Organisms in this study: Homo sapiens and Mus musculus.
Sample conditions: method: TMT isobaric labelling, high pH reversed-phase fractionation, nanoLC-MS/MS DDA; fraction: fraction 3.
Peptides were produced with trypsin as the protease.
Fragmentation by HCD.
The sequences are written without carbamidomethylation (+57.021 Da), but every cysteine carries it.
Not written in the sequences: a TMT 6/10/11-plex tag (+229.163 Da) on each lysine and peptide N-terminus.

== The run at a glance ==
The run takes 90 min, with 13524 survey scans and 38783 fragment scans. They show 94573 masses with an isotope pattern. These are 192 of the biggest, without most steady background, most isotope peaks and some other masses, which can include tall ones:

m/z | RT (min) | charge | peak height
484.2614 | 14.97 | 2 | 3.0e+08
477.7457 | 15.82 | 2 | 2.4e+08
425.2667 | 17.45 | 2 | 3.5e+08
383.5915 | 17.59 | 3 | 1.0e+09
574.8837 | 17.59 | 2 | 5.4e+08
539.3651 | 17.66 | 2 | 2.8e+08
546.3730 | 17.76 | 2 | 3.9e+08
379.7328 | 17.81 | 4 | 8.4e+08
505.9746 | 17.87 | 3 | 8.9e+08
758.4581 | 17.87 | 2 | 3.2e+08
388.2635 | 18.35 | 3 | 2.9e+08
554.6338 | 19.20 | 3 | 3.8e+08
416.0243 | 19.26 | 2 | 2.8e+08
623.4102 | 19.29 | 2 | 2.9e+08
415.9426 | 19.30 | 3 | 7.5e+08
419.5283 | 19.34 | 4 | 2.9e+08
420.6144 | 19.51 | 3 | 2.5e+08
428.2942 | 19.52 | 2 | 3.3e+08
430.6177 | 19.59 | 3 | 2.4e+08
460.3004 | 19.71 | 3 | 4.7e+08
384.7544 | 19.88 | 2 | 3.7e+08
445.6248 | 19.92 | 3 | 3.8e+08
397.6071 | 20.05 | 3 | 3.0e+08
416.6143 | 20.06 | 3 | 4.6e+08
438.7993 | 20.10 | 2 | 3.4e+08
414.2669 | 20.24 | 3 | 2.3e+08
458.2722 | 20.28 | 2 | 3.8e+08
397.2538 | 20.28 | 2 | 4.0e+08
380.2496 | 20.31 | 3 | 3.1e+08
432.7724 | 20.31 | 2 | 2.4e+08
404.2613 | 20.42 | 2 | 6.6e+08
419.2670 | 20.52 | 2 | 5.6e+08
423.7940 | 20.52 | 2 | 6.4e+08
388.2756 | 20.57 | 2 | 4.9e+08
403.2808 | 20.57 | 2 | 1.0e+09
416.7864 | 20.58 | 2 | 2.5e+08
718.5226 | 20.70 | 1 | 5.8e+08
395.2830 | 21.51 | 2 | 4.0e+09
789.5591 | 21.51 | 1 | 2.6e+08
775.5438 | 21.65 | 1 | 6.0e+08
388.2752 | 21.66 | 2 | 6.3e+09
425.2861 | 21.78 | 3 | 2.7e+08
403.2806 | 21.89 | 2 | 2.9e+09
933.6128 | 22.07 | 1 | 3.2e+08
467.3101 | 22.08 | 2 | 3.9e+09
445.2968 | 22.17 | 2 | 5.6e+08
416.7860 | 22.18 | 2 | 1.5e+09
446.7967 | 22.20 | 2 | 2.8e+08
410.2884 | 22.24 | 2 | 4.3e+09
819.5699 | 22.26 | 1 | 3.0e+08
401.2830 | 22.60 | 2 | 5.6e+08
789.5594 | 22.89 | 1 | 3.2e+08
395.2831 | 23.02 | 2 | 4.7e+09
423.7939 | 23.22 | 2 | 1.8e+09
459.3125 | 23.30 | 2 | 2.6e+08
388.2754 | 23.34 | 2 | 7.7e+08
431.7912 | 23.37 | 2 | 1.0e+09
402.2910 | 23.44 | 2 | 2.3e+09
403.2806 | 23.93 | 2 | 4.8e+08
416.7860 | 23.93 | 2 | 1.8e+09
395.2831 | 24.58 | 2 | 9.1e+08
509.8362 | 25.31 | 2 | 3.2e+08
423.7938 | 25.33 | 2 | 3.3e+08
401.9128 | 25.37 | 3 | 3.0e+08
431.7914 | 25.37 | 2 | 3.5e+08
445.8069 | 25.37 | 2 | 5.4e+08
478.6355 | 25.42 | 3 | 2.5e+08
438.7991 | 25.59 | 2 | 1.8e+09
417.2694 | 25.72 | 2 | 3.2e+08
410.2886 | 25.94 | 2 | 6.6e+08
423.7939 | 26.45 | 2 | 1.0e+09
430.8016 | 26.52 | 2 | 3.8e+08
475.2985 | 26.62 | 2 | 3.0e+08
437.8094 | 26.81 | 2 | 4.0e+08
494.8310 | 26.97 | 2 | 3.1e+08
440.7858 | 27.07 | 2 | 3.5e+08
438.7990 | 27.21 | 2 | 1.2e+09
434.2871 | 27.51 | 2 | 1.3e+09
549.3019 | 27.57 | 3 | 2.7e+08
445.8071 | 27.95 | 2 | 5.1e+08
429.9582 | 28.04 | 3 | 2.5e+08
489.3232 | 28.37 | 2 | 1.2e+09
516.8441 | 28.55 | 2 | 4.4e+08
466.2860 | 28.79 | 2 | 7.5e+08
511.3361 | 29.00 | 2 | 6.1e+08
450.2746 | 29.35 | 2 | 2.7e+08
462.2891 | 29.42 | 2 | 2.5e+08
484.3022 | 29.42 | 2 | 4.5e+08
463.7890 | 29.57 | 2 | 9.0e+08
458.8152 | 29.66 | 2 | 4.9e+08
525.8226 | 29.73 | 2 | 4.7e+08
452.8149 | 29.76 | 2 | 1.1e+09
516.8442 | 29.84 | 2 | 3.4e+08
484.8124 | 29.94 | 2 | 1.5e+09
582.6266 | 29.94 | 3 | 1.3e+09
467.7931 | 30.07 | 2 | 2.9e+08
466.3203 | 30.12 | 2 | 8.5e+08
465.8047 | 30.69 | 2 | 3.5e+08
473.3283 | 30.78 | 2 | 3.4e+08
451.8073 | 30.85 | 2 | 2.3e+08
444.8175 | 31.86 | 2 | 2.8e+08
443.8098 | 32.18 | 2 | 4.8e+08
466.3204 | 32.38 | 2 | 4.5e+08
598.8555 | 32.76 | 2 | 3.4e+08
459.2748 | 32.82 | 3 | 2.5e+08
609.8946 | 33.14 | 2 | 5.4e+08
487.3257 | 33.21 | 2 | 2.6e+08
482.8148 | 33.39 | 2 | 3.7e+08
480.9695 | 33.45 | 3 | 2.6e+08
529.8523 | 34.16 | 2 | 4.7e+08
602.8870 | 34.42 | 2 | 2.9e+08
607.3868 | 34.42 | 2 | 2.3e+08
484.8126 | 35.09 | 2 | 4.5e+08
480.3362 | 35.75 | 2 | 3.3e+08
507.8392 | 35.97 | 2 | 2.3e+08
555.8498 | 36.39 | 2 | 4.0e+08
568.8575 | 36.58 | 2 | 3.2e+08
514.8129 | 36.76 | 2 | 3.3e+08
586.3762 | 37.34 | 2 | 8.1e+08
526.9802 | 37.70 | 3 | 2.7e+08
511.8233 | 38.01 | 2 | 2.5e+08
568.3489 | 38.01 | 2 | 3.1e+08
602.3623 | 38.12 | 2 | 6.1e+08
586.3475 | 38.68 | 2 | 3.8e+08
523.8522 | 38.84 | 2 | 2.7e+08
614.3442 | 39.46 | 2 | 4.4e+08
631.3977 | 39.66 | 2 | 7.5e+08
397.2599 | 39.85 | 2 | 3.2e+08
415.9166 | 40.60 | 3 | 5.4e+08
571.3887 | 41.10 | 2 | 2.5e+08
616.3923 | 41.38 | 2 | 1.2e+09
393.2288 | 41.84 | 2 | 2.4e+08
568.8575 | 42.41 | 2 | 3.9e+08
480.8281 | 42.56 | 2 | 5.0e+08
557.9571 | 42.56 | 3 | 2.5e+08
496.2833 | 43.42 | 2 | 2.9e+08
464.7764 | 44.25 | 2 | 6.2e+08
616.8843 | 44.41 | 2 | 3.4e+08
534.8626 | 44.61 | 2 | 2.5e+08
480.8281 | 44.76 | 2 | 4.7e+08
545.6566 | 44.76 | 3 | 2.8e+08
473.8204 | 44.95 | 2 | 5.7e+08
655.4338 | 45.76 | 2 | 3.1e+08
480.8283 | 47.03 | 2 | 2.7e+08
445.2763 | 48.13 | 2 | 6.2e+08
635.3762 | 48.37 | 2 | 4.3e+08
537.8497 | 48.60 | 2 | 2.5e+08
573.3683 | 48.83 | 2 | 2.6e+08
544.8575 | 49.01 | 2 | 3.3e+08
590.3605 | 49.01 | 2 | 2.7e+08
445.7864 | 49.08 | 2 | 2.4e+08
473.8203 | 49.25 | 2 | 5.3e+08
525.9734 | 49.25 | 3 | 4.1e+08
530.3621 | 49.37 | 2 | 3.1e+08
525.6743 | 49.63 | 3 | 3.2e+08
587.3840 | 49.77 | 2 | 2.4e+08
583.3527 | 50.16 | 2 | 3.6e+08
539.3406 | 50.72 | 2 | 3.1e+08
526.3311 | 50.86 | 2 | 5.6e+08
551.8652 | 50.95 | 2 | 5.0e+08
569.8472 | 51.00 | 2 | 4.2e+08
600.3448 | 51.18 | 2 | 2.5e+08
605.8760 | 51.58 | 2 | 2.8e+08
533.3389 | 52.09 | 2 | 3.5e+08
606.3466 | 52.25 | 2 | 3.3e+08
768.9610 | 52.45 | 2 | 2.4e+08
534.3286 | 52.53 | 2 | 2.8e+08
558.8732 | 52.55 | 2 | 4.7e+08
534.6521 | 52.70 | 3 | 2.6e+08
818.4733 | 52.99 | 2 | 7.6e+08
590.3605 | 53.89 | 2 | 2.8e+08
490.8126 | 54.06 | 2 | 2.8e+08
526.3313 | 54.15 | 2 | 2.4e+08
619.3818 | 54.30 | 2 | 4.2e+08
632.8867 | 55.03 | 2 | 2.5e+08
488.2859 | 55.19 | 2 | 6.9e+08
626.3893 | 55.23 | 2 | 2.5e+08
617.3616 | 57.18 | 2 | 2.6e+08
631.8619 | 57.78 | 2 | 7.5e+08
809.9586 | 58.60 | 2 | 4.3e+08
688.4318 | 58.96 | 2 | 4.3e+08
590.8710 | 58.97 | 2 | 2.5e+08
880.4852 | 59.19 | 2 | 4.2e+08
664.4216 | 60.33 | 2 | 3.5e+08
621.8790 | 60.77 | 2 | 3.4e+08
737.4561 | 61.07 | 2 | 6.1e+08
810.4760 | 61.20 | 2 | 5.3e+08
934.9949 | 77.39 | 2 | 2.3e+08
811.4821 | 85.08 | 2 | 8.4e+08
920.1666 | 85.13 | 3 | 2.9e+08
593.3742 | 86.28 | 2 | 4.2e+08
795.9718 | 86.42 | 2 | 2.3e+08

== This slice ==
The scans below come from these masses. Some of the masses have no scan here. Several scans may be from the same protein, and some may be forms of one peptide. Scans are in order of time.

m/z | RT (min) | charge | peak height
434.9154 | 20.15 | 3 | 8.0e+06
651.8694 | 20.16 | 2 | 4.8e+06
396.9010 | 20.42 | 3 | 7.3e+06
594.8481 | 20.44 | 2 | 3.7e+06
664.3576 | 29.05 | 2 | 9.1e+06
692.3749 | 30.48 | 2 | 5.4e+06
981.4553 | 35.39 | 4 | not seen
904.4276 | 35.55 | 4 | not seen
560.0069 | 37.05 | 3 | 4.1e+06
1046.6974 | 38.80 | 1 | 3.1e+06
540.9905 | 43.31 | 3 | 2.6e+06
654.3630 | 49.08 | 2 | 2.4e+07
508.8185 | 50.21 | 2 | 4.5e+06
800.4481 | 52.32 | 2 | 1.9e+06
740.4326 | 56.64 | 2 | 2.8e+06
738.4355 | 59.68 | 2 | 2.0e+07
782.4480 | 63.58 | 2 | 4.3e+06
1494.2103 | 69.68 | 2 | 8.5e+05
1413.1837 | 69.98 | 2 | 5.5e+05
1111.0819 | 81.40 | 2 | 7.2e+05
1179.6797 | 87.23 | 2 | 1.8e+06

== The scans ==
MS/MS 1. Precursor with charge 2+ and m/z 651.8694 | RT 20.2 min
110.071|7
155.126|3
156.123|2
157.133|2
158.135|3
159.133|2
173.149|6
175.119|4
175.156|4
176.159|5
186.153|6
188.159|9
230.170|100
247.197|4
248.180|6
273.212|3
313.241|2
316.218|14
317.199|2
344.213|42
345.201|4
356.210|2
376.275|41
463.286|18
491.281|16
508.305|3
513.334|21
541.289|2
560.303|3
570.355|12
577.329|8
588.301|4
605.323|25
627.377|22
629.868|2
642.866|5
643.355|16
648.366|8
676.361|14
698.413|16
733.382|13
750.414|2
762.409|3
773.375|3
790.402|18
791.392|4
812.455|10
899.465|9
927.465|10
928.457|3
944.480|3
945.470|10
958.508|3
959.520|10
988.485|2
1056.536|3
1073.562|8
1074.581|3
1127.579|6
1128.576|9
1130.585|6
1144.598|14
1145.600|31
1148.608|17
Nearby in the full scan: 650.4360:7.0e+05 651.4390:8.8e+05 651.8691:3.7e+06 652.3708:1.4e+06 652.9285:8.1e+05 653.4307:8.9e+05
Interpretation: NFNAGGHK
How sure: 99%
Protein: Non-selective voltage-gated ion channel VDAC3 (Vdac3, Q60931)
Explained peaks: 376.275 = y1 +K, 513.334 = y2 +H, 570.355 = y3 +G, 627.377 = y4 +G, 698.413 = y5 +A, 812.455 = y6 +N, 959.520 = y7 +F, 344.213 = b1 +N, 491.281 = b2 +F, 605.323 = b3 +N, 676.361 = b4 +A, 733.382 = b5 +G, 790.402 = b6 +G, 927.465 = b7 +H, 588.301 = b3-NH3, 773.375 = b6-NH3, 316.218 = a1, 463.286 = a2, 577.329 = a3, 648.366 = a4, 762.409 = a6, 899.465 = a7, 642.866 = precursor-H2O 2+, 643.355 = precursor-NH3 2+, 110.071 = Imm-H, 230.170 = cleaved tag

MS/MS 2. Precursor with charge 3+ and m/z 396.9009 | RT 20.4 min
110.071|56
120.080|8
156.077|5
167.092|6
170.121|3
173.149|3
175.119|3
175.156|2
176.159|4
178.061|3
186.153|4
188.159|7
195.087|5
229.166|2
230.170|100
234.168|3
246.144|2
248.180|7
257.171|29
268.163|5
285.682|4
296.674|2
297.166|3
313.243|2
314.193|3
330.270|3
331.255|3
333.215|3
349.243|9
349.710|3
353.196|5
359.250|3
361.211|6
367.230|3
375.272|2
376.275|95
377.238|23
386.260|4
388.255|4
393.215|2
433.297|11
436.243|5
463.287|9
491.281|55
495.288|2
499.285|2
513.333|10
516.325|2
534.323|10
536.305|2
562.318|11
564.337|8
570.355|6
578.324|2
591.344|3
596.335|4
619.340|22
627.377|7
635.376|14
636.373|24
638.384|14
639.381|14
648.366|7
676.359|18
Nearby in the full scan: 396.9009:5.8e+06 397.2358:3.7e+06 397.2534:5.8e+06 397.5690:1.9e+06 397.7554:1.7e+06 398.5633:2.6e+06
Compared with scan 1, the neutral mass is about 114.04 Da lighter. The peaks in common include that scan's y1, y2, y3 and y4. Shifted by that mass: scan 1's b2 to 377.238 (b1 here), b3 to 491.281 (b2 here), b4 to 562.318 (b3 here), b5 to 619.340 (b4 here), b6 to 676.359 (b5 here).
Interpretation: FNAGGHK
How sure: 99%
Protein: Non-selective voltage-gated ion channel VDAC3 (Vdac3, Q60931) (or a close relative)
Explained peaks: 376.275 = y1 +K, 513.333 = y2 +H, 257.171 = y2 2+, 570.355 = y3 +G, 285.682 = y3 2+, 627.377 = y4 +G, 314.193 = y4 2+, 349.710 = y5 2+ +A, 377.238 = b1 +F, 491.281 = b2 +N, 562.318 = b3 +A, 619.340 = b4 +G, 676.359 = b5 +G, 359.250 = y1-NH3, 349.243 = a1, 463.287 = a2, 534.323 = a3, 591.344 = a4, 648.366 = a5, 167.092 = int. GH-CO, 195.087 = int. GH, 110.071 = Imm-H, 120.080 = Imm-F, 230.170 = cleaved tag

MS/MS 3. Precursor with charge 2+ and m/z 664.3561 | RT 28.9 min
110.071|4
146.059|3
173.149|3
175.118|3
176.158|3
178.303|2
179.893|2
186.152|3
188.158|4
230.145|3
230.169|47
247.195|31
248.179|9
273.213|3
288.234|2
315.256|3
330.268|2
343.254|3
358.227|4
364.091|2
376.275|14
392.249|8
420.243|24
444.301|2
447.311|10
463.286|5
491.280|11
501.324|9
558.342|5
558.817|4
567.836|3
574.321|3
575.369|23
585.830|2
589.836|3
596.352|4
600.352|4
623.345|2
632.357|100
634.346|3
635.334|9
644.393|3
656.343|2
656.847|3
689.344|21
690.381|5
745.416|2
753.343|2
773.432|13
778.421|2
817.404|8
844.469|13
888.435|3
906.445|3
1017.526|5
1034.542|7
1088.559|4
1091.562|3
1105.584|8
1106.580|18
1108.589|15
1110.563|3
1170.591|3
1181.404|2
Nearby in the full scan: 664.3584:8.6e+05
Interpretation: W[Trp->Kynurenin]AM[Oxidation]DQAK
How sure: 90%
Protein: Heparan sulfate 2-O-sulfotransferase 1 (Hs2st1, Q8R3H7)
Explained peaks: 376.275 = y1 +K, 447.311 = y2 +A, 575.369 = y3 +Q, 420.243 = b1 +W[Trp->Kynurenin], 491.280 = b2 +A, 753.343 = b4 +M[Oxidation]D, 558.342 = y3-NH3, 773.432 = y5-CH4SO, 844.469 = y6-CH4SO, 689.344 = b4-CH4SO, 817.404 = b5-CH4SO, 888.435 = b6-CH4SO, 392.249 = a1, 463.286 = a2, 632.357 = precursor-CH4SO 2+, 230.169 = cleaved tag

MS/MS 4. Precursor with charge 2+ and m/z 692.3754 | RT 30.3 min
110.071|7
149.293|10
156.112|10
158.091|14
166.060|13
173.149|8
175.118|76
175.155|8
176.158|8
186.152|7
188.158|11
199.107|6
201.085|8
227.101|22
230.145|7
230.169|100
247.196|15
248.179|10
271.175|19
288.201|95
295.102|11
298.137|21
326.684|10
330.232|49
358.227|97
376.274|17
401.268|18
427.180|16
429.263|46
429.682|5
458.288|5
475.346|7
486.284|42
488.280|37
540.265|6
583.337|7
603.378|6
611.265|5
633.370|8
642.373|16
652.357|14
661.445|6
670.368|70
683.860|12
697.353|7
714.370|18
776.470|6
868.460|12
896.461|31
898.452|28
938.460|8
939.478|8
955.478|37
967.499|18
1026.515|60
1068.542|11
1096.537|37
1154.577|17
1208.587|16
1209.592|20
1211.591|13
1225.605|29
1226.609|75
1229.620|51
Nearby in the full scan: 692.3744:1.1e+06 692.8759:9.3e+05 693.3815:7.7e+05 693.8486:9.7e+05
Interpretation: QAGPSPEAELR
How sure: 99%
Protein: Ribosome biogenesis regulatory protein homolog (Rrs1, Q9CYH6)
Explained peaks: 175.118 = y1 +R, 288.201 = y2 +L, 488.280 = y4 +AE, 714.370 = y6 +PE, 898.452 = y8 +PS, 955.478 = y9 +G, 1026.515 = y10 +A, 358.227 = b1 +Q, 429.263 = b2 +A, 486.284 = b3 +G, 583.337 = b4 +P, 670.368 = b5 +S, 896.461 = b7 +PE, 967.499 = b8 +A, 1096.537 = b9 +E, 158.091 = y1-NH3, 271.175 = y2-NH3, 697.353 = y6-NH3, 938.460 = y9-NH3, 652.357 = b5-H2O, 330.232 = a1, 401.268 = a2, 458.288 = a3, 642.373 = a5, 1068.542 = a9, 683.860 = precursor-NH3 2+, 199.107 = int. PE-CO, 201.085 = int. EA, 227.101 = int. PE, 298.137 = int. PEA, 427.180 = int. PEAE, 540.265 = int. PEAEL, 611.265 = int. PSPEAE, 230.169 = cleaved tag

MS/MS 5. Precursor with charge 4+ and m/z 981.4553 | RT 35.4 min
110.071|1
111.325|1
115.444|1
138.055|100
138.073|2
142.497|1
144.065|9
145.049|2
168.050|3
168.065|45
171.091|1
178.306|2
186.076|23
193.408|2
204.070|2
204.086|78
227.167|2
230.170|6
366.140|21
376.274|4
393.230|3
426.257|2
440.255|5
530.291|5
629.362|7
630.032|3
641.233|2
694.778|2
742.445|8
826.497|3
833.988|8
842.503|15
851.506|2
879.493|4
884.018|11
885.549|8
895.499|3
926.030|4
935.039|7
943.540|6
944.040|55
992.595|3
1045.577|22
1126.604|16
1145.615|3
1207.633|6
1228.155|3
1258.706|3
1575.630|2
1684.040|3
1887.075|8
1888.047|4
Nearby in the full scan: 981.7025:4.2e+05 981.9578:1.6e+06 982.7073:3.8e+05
Interpretation: YHVLHINTTK, glycosylated (about 2239 Da of glycan, composition uncertain)
How sure: 90%
Protein: Heparan sulfate 2-O-sulfotransferase 1 (Hs2st1, Q8R3H7)
Explained peaks: 376.274 = y1 +K, 393.230 = b1 +Y, 530.291 = b2 +H, 629.362 = b3 +V, 742.445 = b4 +L, 879.493 = b5 +H, 440.255 = b5 2+, 992.595 = b6 +I, 851.506 = a5, 138.055 = HexNAc fragment, 144.065 = HexNAc fragment, 168.065 = HexNAc-2H2O, 186.076 = HexNAc-H2O, 204.086 = HexNAc, 366.140 = HexHexNAc, 842.503 = Y0 2+, 944.040 = Y1 2+, 1045.577 = Y2 2+, 1126.604 = Y3 2+, 1207.633 = Y4 2+, 1887.075 = Y1, 110.071 = Imm-H, 230.170 = cleaved tag

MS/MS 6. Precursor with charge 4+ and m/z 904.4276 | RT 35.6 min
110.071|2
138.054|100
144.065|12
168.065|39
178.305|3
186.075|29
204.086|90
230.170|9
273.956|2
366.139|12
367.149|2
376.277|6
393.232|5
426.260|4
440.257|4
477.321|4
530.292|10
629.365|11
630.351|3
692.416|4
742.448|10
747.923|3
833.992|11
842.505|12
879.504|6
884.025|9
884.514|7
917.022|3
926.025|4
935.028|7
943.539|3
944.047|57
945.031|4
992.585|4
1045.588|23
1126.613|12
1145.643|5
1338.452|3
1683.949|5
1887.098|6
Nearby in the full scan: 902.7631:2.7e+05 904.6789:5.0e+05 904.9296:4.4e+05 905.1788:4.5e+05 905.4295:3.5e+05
Interpretation: YHVLHINTTK plus an N-glycan near 1931 Da; its composition is open
How sure: 90%
Protein: Heparan sulfate 2-O-sulfotransferase 1 (Hs2st1, Q8R3H7)
Explained peaks: 376.277 = y1 +K, 477.321 = y2 +T, 692.416 = y4 +NT, 393.232 = b1 +Y, 530.292 = b2 +H, 629.365 = b3 +V, 742.448 = b4 +L, 879.504 = b5 +H, 440.257 = b5 2+, 992.585 = b6 +I, 138.054 = HexNAc fragment, 144.065 = HexNAc fragment, 168.065 = HexNAc-2H2O, 186.075 = HexNAc-H2O, 204.086 = HexNAc, 366.139 = HexHexNAc, 842.505 = Y0 2+, 944.047 = Y1 2+, 1045.588 = Y2 2+, 1126.613 = Y3 2+, 1887.098 = Y1, 110.071 = Imm-H, 230.170 = cleaved tag

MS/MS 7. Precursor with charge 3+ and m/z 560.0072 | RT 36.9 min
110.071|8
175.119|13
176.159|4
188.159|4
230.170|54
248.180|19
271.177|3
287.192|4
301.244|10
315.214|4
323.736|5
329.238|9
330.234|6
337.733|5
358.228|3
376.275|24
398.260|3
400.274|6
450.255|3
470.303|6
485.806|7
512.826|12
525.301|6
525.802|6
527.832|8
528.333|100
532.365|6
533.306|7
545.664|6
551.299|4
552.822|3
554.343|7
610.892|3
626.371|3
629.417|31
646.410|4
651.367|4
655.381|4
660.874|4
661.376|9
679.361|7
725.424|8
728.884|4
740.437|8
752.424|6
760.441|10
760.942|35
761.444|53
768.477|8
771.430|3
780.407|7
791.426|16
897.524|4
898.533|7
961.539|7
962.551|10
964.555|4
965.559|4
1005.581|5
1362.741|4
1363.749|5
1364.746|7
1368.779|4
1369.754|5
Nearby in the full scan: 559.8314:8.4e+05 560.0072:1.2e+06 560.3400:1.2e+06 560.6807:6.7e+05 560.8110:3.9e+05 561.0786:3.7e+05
Interpretation: GYTQTLRPGVK
How sure: 90%
Protein: Non-selective voltage-gated ion channel VDAC3 (Vdac3, Q60931) (or a close relative)
Explained peaks: 376.275 = y1 +K, 532.365 = y3 +GV, 629.417 = y4 +P, 315.214 = y4 2+, 287.192 = b1 +G, 450.255 = b2 +Y, 551.299 = b3 +T, 679.361 = b4 +Q, 780.407 = b5 +T, 525.301 = b7 2+ +LR, 651.367 = a4, 230.170 = cleaved tag, 525.802 = b7 2+ iso1

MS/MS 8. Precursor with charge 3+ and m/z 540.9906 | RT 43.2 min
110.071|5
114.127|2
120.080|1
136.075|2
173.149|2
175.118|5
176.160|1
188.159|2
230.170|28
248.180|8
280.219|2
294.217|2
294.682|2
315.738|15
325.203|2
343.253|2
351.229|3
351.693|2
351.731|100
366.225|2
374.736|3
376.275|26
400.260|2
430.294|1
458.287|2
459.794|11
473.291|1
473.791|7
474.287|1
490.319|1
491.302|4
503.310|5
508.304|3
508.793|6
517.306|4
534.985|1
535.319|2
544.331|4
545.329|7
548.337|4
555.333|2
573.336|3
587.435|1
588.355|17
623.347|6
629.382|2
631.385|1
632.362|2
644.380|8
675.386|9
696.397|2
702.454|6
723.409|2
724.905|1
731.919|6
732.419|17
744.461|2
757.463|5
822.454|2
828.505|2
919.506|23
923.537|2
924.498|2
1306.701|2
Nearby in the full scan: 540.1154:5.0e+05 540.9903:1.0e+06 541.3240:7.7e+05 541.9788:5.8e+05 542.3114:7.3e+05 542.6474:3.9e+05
Interpretation: KDPFSPDK
How sure: 99%
Protein: Breast cancer metastasis-suppressor 1-like protein (Brms1l, Q3U1T3)
Explained peaks: 376.275 = y1 +K, 491.302 = y2 +D, 588.355 = y3 +P, 294.682 = y3 2+, 675.386 = y4 +S, 822.454 = y5 +F, 919.506 = y6 +P, 294.217 = b1 2+ +K, 702.454 = b2 +D, 351.731 = b2 2+, 400.260 = b3 2+ +P, 473.791 = b4 2+ +F, 517.306 = b5 2+ +S, 623.347 = b7 2+ +PD, 473.291 = y2-H2O, 508.304 = b5-H2O 2+, 508.793 = b5-NH3 2+, 534.985 = precursor-H2O 3+, 535.319 = precursor-NH3 3+, 120.080 = Imm-F, 230.170 = cleaved tag

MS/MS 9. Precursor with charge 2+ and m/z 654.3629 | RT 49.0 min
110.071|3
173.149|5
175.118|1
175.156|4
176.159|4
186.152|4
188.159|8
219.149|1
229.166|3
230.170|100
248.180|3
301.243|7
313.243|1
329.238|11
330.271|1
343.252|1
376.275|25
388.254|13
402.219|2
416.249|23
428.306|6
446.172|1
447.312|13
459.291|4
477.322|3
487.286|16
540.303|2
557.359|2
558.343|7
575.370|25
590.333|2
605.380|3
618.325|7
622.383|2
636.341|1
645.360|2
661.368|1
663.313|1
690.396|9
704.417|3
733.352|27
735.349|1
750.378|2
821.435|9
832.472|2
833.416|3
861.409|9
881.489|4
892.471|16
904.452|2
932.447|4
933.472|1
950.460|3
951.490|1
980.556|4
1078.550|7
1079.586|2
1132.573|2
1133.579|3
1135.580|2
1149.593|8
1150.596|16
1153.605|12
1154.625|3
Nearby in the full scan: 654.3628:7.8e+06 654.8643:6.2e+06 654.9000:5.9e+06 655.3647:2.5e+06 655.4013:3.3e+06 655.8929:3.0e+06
Relative to scan 3, the neutral mass is about 19.99 Da lighter. Shared peaks include scan 3's y1, y2 and y3. Shifted by that mass: scan 3's b4 to 733.352.
Interpretation: WAMDQAK
How sure: 99%
Protein: Heparan sulfate 2-O-sulfotransferase 1 (Hs2st1, Q8R3H7)
Explained peaks: 376.275 = y1 +K, 447.312 = y2 +A, 575.370 = y3 +Q, 690.396 = y4 +D, 821.435 = y5 +M, 892.471 = y6 +A, 416.249 = b1 +W, 487.286 = b2 +A, 618.325 = b3 +M, 733.352 = b4 +D, 861.409 = b5 +Q, 932.447 = b6 +A, 557.359 = y3-H2O, 558.343 = y3-NH3, 402.219 = y5-H2O 2+, 388.254 = a1, 459.291 = a2, 590.333 = a3, 833.416 = a5, 904.452 = a6, 645.360 = precursor-H2O 2+, 446.172 = int. AMDQ, 230.170 = cleaved tag
Likely co-fragmented peptide: VVFEQTK, 2+, precursor 654.90. Ions: 428.306 = b2, 477.322 = y2, 605.380 = y3, 704.417 = b4, 832.472 = b5, 881.489 = y5, 980.556 = y6

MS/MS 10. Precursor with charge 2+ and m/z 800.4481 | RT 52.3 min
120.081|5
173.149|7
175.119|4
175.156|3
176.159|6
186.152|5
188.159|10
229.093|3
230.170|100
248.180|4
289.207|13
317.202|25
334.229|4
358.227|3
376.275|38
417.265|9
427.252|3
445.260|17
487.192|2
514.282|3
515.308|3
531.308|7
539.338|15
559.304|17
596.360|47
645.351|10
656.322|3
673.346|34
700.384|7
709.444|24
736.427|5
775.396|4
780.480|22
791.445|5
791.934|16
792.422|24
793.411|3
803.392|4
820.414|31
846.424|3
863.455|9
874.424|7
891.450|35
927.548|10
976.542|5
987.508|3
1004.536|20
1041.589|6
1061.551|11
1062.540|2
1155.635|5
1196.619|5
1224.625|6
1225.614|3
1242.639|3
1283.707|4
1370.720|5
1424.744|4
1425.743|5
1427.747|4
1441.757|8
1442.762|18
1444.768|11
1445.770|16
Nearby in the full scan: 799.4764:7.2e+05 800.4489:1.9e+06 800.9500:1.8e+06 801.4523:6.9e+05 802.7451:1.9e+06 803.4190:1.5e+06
Interpretation: SQNNFALGYK
How sure: 99%
Protein: Non-selective voltage-gated ion channel VDAC3 (Vdac3, Q60931)
Explained peaks: 376.275 = y1 +K, 539.338 = y2 +Y, 596.360 = y3 +G, 709.444 = y4 +L, 780.480 = y5 +A, 927.548 = y6 +F, 1041.589 = y7 +N, 1155.635 = y8 +N, 317.202 = b1 +S, 445.260 = b2 +Q, 559.304 = b3 +N, 673.346 = b4 +N, 820.414 = b5 +F, 891.450 = b6 +A, 1004.536 = b7 +L, 1061.551 = b8 +G, 1224.625 = b9 +Y, 427.252 = b2-H2O, 656.322 = b4-NH3, 803.392 = b5-NH3, 874.424 = b6-NH3, 987.508 = b7-NH3, 289.207 = a1, 417.265 = a2, 531.308 = a3, 645.351 = a4, 792.422 = a5, 863.455 = a6, 976.542 = a7, 1196.619 = a9, 791.445 = precursor-H2O 2+, 791.934 = precursor-NH3 2+, 229.093 = int. NN, 120.081 = Imm-F, 230.170 = cleaved tag

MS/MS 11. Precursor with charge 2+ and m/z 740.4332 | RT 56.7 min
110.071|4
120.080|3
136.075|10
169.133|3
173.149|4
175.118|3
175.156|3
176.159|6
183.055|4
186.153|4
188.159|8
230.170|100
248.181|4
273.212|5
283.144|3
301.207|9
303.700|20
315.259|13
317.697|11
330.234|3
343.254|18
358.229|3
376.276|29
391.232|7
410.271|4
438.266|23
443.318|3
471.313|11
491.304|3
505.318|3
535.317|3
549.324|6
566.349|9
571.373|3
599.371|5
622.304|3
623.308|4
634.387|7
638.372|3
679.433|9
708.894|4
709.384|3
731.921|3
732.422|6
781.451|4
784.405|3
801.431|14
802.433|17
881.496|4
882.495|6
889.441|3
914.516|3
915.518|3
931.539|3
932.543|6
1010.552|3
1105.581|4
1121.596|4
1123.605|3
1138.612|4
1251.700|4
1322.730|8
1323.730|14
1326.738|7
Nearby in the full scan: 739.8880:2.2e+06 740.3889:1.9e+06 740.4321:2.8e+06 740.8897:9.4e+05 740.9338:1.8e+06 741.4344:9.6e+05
Interpretation: LQQSDIW[Trp->Kynurenin]K
How sure: 90%
Protein: Heparan sulfate 2-O-sulfotransferase 1 (Hs2st1, Q8R3H7)
Explained peaks: 376.276 = y1 +K, 566.349 = y2 +W[Trp->Kynurenin], 679.433 = y3 +I, 881.496 = y5 +SD, 343.254 = b1 +L, 471.313 = b2 +Q, 599.371 = b3 +Q, 801.431 = b5 +SD, 914.516 = b6 +I, 549.324 = y2-NH3, 784.405 = b5-NH3, 315.259 = a1, 443.318 = a2, 571.373 = a3, 731.921 = precursor-NH3 2+, 230.170 = cleaved tag

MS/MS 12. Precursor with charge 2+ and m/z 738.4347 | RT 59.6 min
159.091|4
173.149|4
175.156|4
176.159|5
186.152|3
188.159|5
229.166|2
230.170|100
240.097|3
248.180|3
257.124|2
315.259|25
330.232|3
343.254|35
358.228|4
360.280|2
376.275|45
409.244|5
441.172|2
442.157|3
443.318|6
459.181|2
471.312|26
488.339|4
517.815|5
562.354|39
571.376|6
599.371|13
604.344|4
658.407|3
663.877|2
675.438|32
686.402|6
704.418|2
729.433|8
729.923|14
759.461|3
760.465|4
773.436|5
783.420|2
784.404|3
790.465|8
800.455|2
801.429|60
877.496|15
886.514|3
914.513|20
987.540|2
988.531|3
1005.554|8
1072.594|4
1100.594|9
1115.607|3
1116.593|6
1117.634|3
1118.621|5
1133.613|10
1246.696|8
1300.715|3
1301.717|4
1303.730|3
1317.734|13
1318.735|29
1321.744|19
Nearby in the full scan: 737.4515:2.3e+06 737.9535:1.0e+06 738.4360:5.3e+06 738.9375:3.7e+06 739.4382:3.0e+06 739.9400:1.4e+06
Against scan 11, the neutral mass is about 4.00 Da lighter. Shared peaks include that scan's b1, b2, b3, b5, b6 and y1. Shifted by that mass: scan 11's y2 to 562.354, y3 to 675.438, y5 to 877.496.
Interpretation: LQQSDIWK
How sure: 99%
Protein: Heparan sulfate 2-O-sulfotransferase 1 (Hs2st1, Q8R3H7)
Explained peaks: 376.275 = y1 +K, 562.354 = y2 +W, 675.438 = y3 +I, 790.465 = y4 +D, 877.496 = y5 +S, 1005.554 = y6 +Q, 1133.613 = y7 +Q, 343.254 = b1 +L, 471.312 = b2 +Q, 599.371 = b3 +Q, 686.402 = b4 +S, 801.429 = b5 +D, 914.513 = b6 +I, 1100.594 = b7 +W, 658.407 = y3-NH3, 773.436 = y4-NH3, 987.540 = y6-H2O, 988.531 = y6-NH3, 1115.607 = y7-H2O, 1116.593 = y7-NH3, 783.420 = b5-H2O, 784.404 = b5-NH3, 315.259 = a1, 443.318 = a2, 571.376 = a3, 886.514 = a6, 1072.594 = a7, 729.433 = precursor-H2O 2+, 729.923 = precursor-NH3 2+, 257.124 = int. QQ, 459.181 = int. QQSD, 159.091 = Imm-W, 230.170 = cleaved tag

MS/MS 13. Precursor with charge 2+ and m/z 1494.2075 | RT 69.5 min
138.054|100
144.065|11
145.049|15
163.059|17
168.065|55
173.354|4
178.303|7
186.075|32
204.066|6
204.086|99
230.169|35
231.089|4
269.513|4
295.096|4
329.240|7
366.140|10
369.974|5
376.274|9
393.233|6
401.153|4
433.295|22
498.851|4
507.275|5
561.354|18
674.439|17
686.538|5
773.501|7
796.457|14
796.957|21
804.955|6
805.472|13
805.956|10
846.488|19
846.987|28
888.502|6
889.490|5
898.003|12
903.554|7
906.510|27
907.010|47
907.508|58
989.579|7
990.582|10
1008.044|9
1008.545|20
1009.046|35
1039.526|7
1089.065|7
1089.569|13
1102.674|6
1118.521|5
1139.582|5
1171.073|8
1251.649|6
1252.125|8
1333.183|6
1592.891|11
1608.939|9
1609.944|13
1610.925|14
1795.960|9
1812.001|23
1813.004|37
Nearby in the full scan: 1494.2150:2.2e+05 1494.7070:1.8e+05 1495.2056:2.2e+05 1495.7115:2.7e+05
Interpretation: YN[Glycan:HexNAc2Hex6]LSEVLQGK
How sure: 90%
Protein: Isoform 3 of Aspartyl/asparaginyl beta-hydroxylase (Asph, Q8BSY0-3) (or a close relative)
Explained peaks: 376.274 = y1 +K, 433.295 = y2 +G, 561.354 = y3 +Q, 674.439 = y4 +L, 773.501 = y5 +V, 989.579 = y7 +SE, 1102.674 = y8 +L, 393.233 = b1 +Y, 507.275 = b2 +N, 138.054 = HexNAc fragment, 144.065 = HexNAc fragment, 168.065 = HexNAc-2H2O, 186.075 = HexNAc-H2O, 204.086 = HexNAc, 366.140 = HexHexNAc, 906.510 = Y1 2+, 1008.044 = Y2 2+, 1089.065 = Y3 2+, 1608.939 = Y0, 1812.001 = Y1, 230.169 = cleaved tag, 907.010 = Y1 2+ iso1, 907.508 = Y1 2+ iso2, 1008.545 = Y2 2+ iso1, 1009.046 = Y2 2+ iso2, 1089.569 = Y3 2+ iso1, 1609.944 = Y0 iso1, 1813.004 = Y1 iso1

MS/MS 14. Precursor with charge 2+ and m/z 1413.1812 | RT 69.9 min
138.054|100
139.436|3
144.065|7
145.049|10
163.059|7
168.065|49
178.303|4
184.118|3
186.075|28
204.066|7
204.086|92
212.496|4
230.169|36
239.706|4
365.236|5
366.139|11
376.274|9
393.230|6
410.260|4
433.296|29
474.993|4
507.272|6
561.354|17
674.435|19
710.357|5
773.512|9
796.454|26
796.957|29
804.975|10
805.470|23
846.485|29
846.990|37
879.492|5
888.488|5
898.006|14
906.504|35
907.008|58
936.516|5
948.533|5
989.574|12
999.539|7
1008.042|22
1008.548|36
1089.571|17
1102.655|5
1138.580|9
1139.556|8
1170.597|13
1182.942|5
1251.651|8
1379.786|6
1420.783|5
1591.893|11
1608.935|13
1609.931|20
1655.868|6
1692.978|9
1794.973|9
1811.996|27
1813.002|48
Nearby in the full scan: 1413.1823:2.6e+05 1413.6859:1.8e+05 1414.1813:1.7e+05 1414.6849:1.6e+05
Interpretation: YN[Glycan:HexNAc2Hex5]LSEVLQGK
How sure: 90%
Protein: Isoform 3 of Aspartyl/asparaginyl beta-hydroxylase (Asph, Q8BSY0-3) (or a close relative)
Explained peaks: 376.274 = y1 +K, 433.296 = y2 +G, 561.354 = y3 +Q, 674.435 = y4 +L, 773.512 = y5 +V, 989.574 = y7 +SE, 1102.655 = y8 +L, 393.230 = b1 +Y, 507.272 = b2 +N, 365.236 = a1, 138.054 = HexNAc fragment, 144.065 = HexNAc fragment, 168.065 = HexNAc-2H2O, 186.075 = HexNAc-H2O, 204.086 = HexNAc, 366.139 = HexHexNAc, 804.975 = Y0 2+, 906.504 = Y1 2+, 1008.042 = Y2 2+, 1608.935 = Y0, 1811.996 = Y1, 230.169 = cleaved tag, 907.008 = Y1 2+ iso1, 1008.548 = Y2 2+ iso1, 1609.931 = Y0 iso1, 1813.002 = Y1 iso1

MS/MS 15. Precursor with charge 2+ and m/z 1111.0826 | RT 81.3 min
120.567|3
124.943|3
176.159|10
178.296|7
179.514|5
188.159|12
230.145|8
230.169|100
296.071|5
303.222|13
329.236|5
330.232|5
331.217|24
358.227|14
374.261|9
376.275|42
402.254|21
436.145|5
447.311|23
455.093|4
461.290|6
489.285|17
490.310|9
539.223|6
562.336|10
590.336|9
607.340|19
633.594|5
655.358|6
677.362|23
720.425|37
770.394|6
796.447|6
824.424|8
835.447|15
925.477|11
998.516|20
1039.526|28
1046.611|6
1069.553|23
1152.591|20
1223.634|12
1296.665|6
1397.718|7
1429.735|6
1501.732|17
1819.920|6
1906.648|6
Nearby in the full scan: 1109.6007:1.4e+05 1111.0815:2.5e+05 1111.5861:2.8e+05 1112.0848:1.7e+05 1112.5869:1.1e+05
Interpretation: TASTSFTNIAYDLCAK
How sure: 99%
Protein: Heparan sulfate 2-O-sulfotransferase 1 (Hs2st1, Q8R3H7)
Explained peaks: 376.275 = y1 +K, 447.311 = y2 +A, 607.340 = y3 +C, 720.425 = y4 +L, 835.447 = y5 +D, 998.516 = y6 +Y, 1069.553 = y7 +A, 1296.665 = y9 +NI, 1397.718 = y10 +T, 1819.920 = y14, 331.217 = b1 +T, 402.254 = b2 +A, 489.285 = b3 +S, 590.336 = b4 +T, 677.362 = b5 +S, 824.424 = b6 +F, 925.477 = b7 +T, 1039.526 = b8 +N, 1152.591 = b9 +I, 1223.634 = b10 +A, 1501.732 = b12 +YD, 303.222 = a1, 374.261 = a2, 461.290 = a3, 562.336 = a4, 230.169 = cleaved tag

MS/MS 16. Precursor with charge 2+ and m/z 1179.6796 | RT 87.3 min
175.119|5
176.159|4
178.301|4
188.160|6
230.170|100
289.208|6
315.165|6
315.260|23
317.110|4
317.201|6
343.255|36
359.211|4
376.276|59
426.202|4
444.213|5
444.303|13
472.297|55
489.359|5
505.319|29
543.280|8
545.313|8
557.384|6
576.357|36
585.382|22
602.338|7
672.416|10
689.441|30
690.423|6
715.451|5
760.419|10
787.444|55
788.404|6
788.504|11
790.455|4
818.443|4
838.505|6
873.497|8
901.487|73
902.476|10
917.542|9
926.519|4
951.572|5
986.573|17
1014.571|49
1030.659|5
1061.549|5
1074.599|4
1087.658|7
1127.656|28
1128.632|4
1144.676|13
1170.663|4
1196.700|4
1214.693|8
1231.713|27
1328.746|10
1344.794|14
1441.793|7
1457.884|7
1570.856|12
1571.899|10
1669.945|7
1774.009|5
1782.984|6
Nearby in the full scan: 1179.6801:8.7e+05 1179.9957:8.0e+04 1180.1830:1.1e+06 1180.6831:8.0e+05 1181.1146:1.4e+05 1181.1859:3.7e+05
Interpretation: LELSDNIISGGLEVLAEK
How sure: 99%
Protein: Acidic leucine-rich nuclear phosphoprotein 32 family member E (Anp32e, P97822)
Explained peaks: 376.276 = y1 +K, 505.319 = y2 +E, 576.357 = y3 +A, 689.441 = y4 +L, 788.504 = y5 +V, 917.542 = y6 +E, 1087.658 = y8 +GL, 1144.676 = y9 +G, 1231.713 = y10 +S, 1344.794 = y11 +I, 1457.884 = y12 +I, 343.255 = b1 +L, 472.297 = b2 +E, 585.382 = b3 +L, 672.416 = b4 +S, 787.444 = b5 +D, 901.487 = b6 +N, 1014.571 = b7 +I, 1127.656 = b8 +I, 1214.693 = b9 +S, 1328.746 = b11 +GG, 1570.856 = b13 +LE, 1669.945 = b14 +V, 315.260 = a1, 444.303 = a2, 557.384 = a3, 986.573 = a7, 1170.663 = precursor-H2O 2+, 315.165 = int. ISGG, 317.110 = int. SDN, 230.170 = cleaved tag

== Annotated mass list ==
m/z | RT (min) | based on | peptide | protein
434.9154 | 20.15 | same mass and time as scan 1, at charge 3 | NFNAGGHK | Vdac3
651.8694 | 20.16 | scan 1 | NFNAGGHK | Vdac3
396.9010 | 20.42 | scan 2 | FNAGGHK | Vdac3 (or a close relative)
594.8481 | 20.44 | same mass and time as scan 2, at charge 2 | FNAGGHK | Vdac3 (or a close relative)
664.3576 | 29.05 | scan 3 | W[Trp->Kynurenin]AM[Oxidation]DQAK | Hs2st1
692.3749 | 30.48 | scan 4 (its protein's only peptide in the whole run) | QAGPSPEAELR | Rrs1 (rests on one peptide)
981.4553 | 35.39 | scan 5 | YHVLHINTTK carrying about 2239 Da of N-glycan of unsettled composition | Hs2st1
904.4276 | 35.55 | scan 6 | YHVLHINTTK carrying about 1931 Da of N-glycan of unsettled composition | Hs2st1
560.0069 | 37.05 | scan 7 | GYTQTLRPGVK | Vdac3 (or a close relative)
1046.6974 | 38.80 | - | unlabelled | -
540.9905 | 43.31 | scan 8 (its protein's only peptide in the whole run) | KDPFSPDK | Brms1l (rests on one peptide)
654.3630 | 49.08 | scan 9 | WAMDQAK | Hs2st1
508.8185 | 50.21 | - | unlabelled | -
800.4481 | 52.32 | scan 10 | SQNNFALGYK | Vdac3
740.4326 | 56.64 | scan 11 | LQQSDIW[Trp->Kynurenin]K | Hs2st1
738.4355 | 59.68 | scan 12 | LQQSDIWK | Hs2st1
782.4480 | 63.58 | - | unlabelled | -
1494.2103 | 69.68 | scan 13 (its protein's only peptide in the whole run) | YN[Glycan:HexNAc2Hex6]LSEVLQGK | Asph (or a close relative) (rests on one peptide)
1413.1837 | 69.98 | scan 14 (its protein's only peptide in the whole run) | YN[Glycan:HexNAc2Hex5]LSEVLQGK | Asph (or a close relative) (rests on one peptide)
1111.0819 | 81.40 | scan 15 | TASTSFTNIAYDLCAK | Hs2st1
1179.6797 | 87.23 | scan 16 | LELSDNIISGGLEVLAEK | Anp32e

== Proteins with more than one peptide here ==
- Scans 1, 2, 7 and 10: 4 peptides of Non-selective voltage-gated ion channel VDAC3 (Vdac3, Q60931). These scans cover residues 165-174, 246-256 and 267-274 of its 283 residues. 2 of the peptides could also come from a close relative.
- Scans 3, 5, 6, 9, 11, 12 and 15: 4 peptides of Heparan sulfate 2-O-sulfotransferase 1 (Hs2st1, Q8R3H7). These scans cover residues 84-99, 102-111, 235-241 and 304-311 of its 356 residues.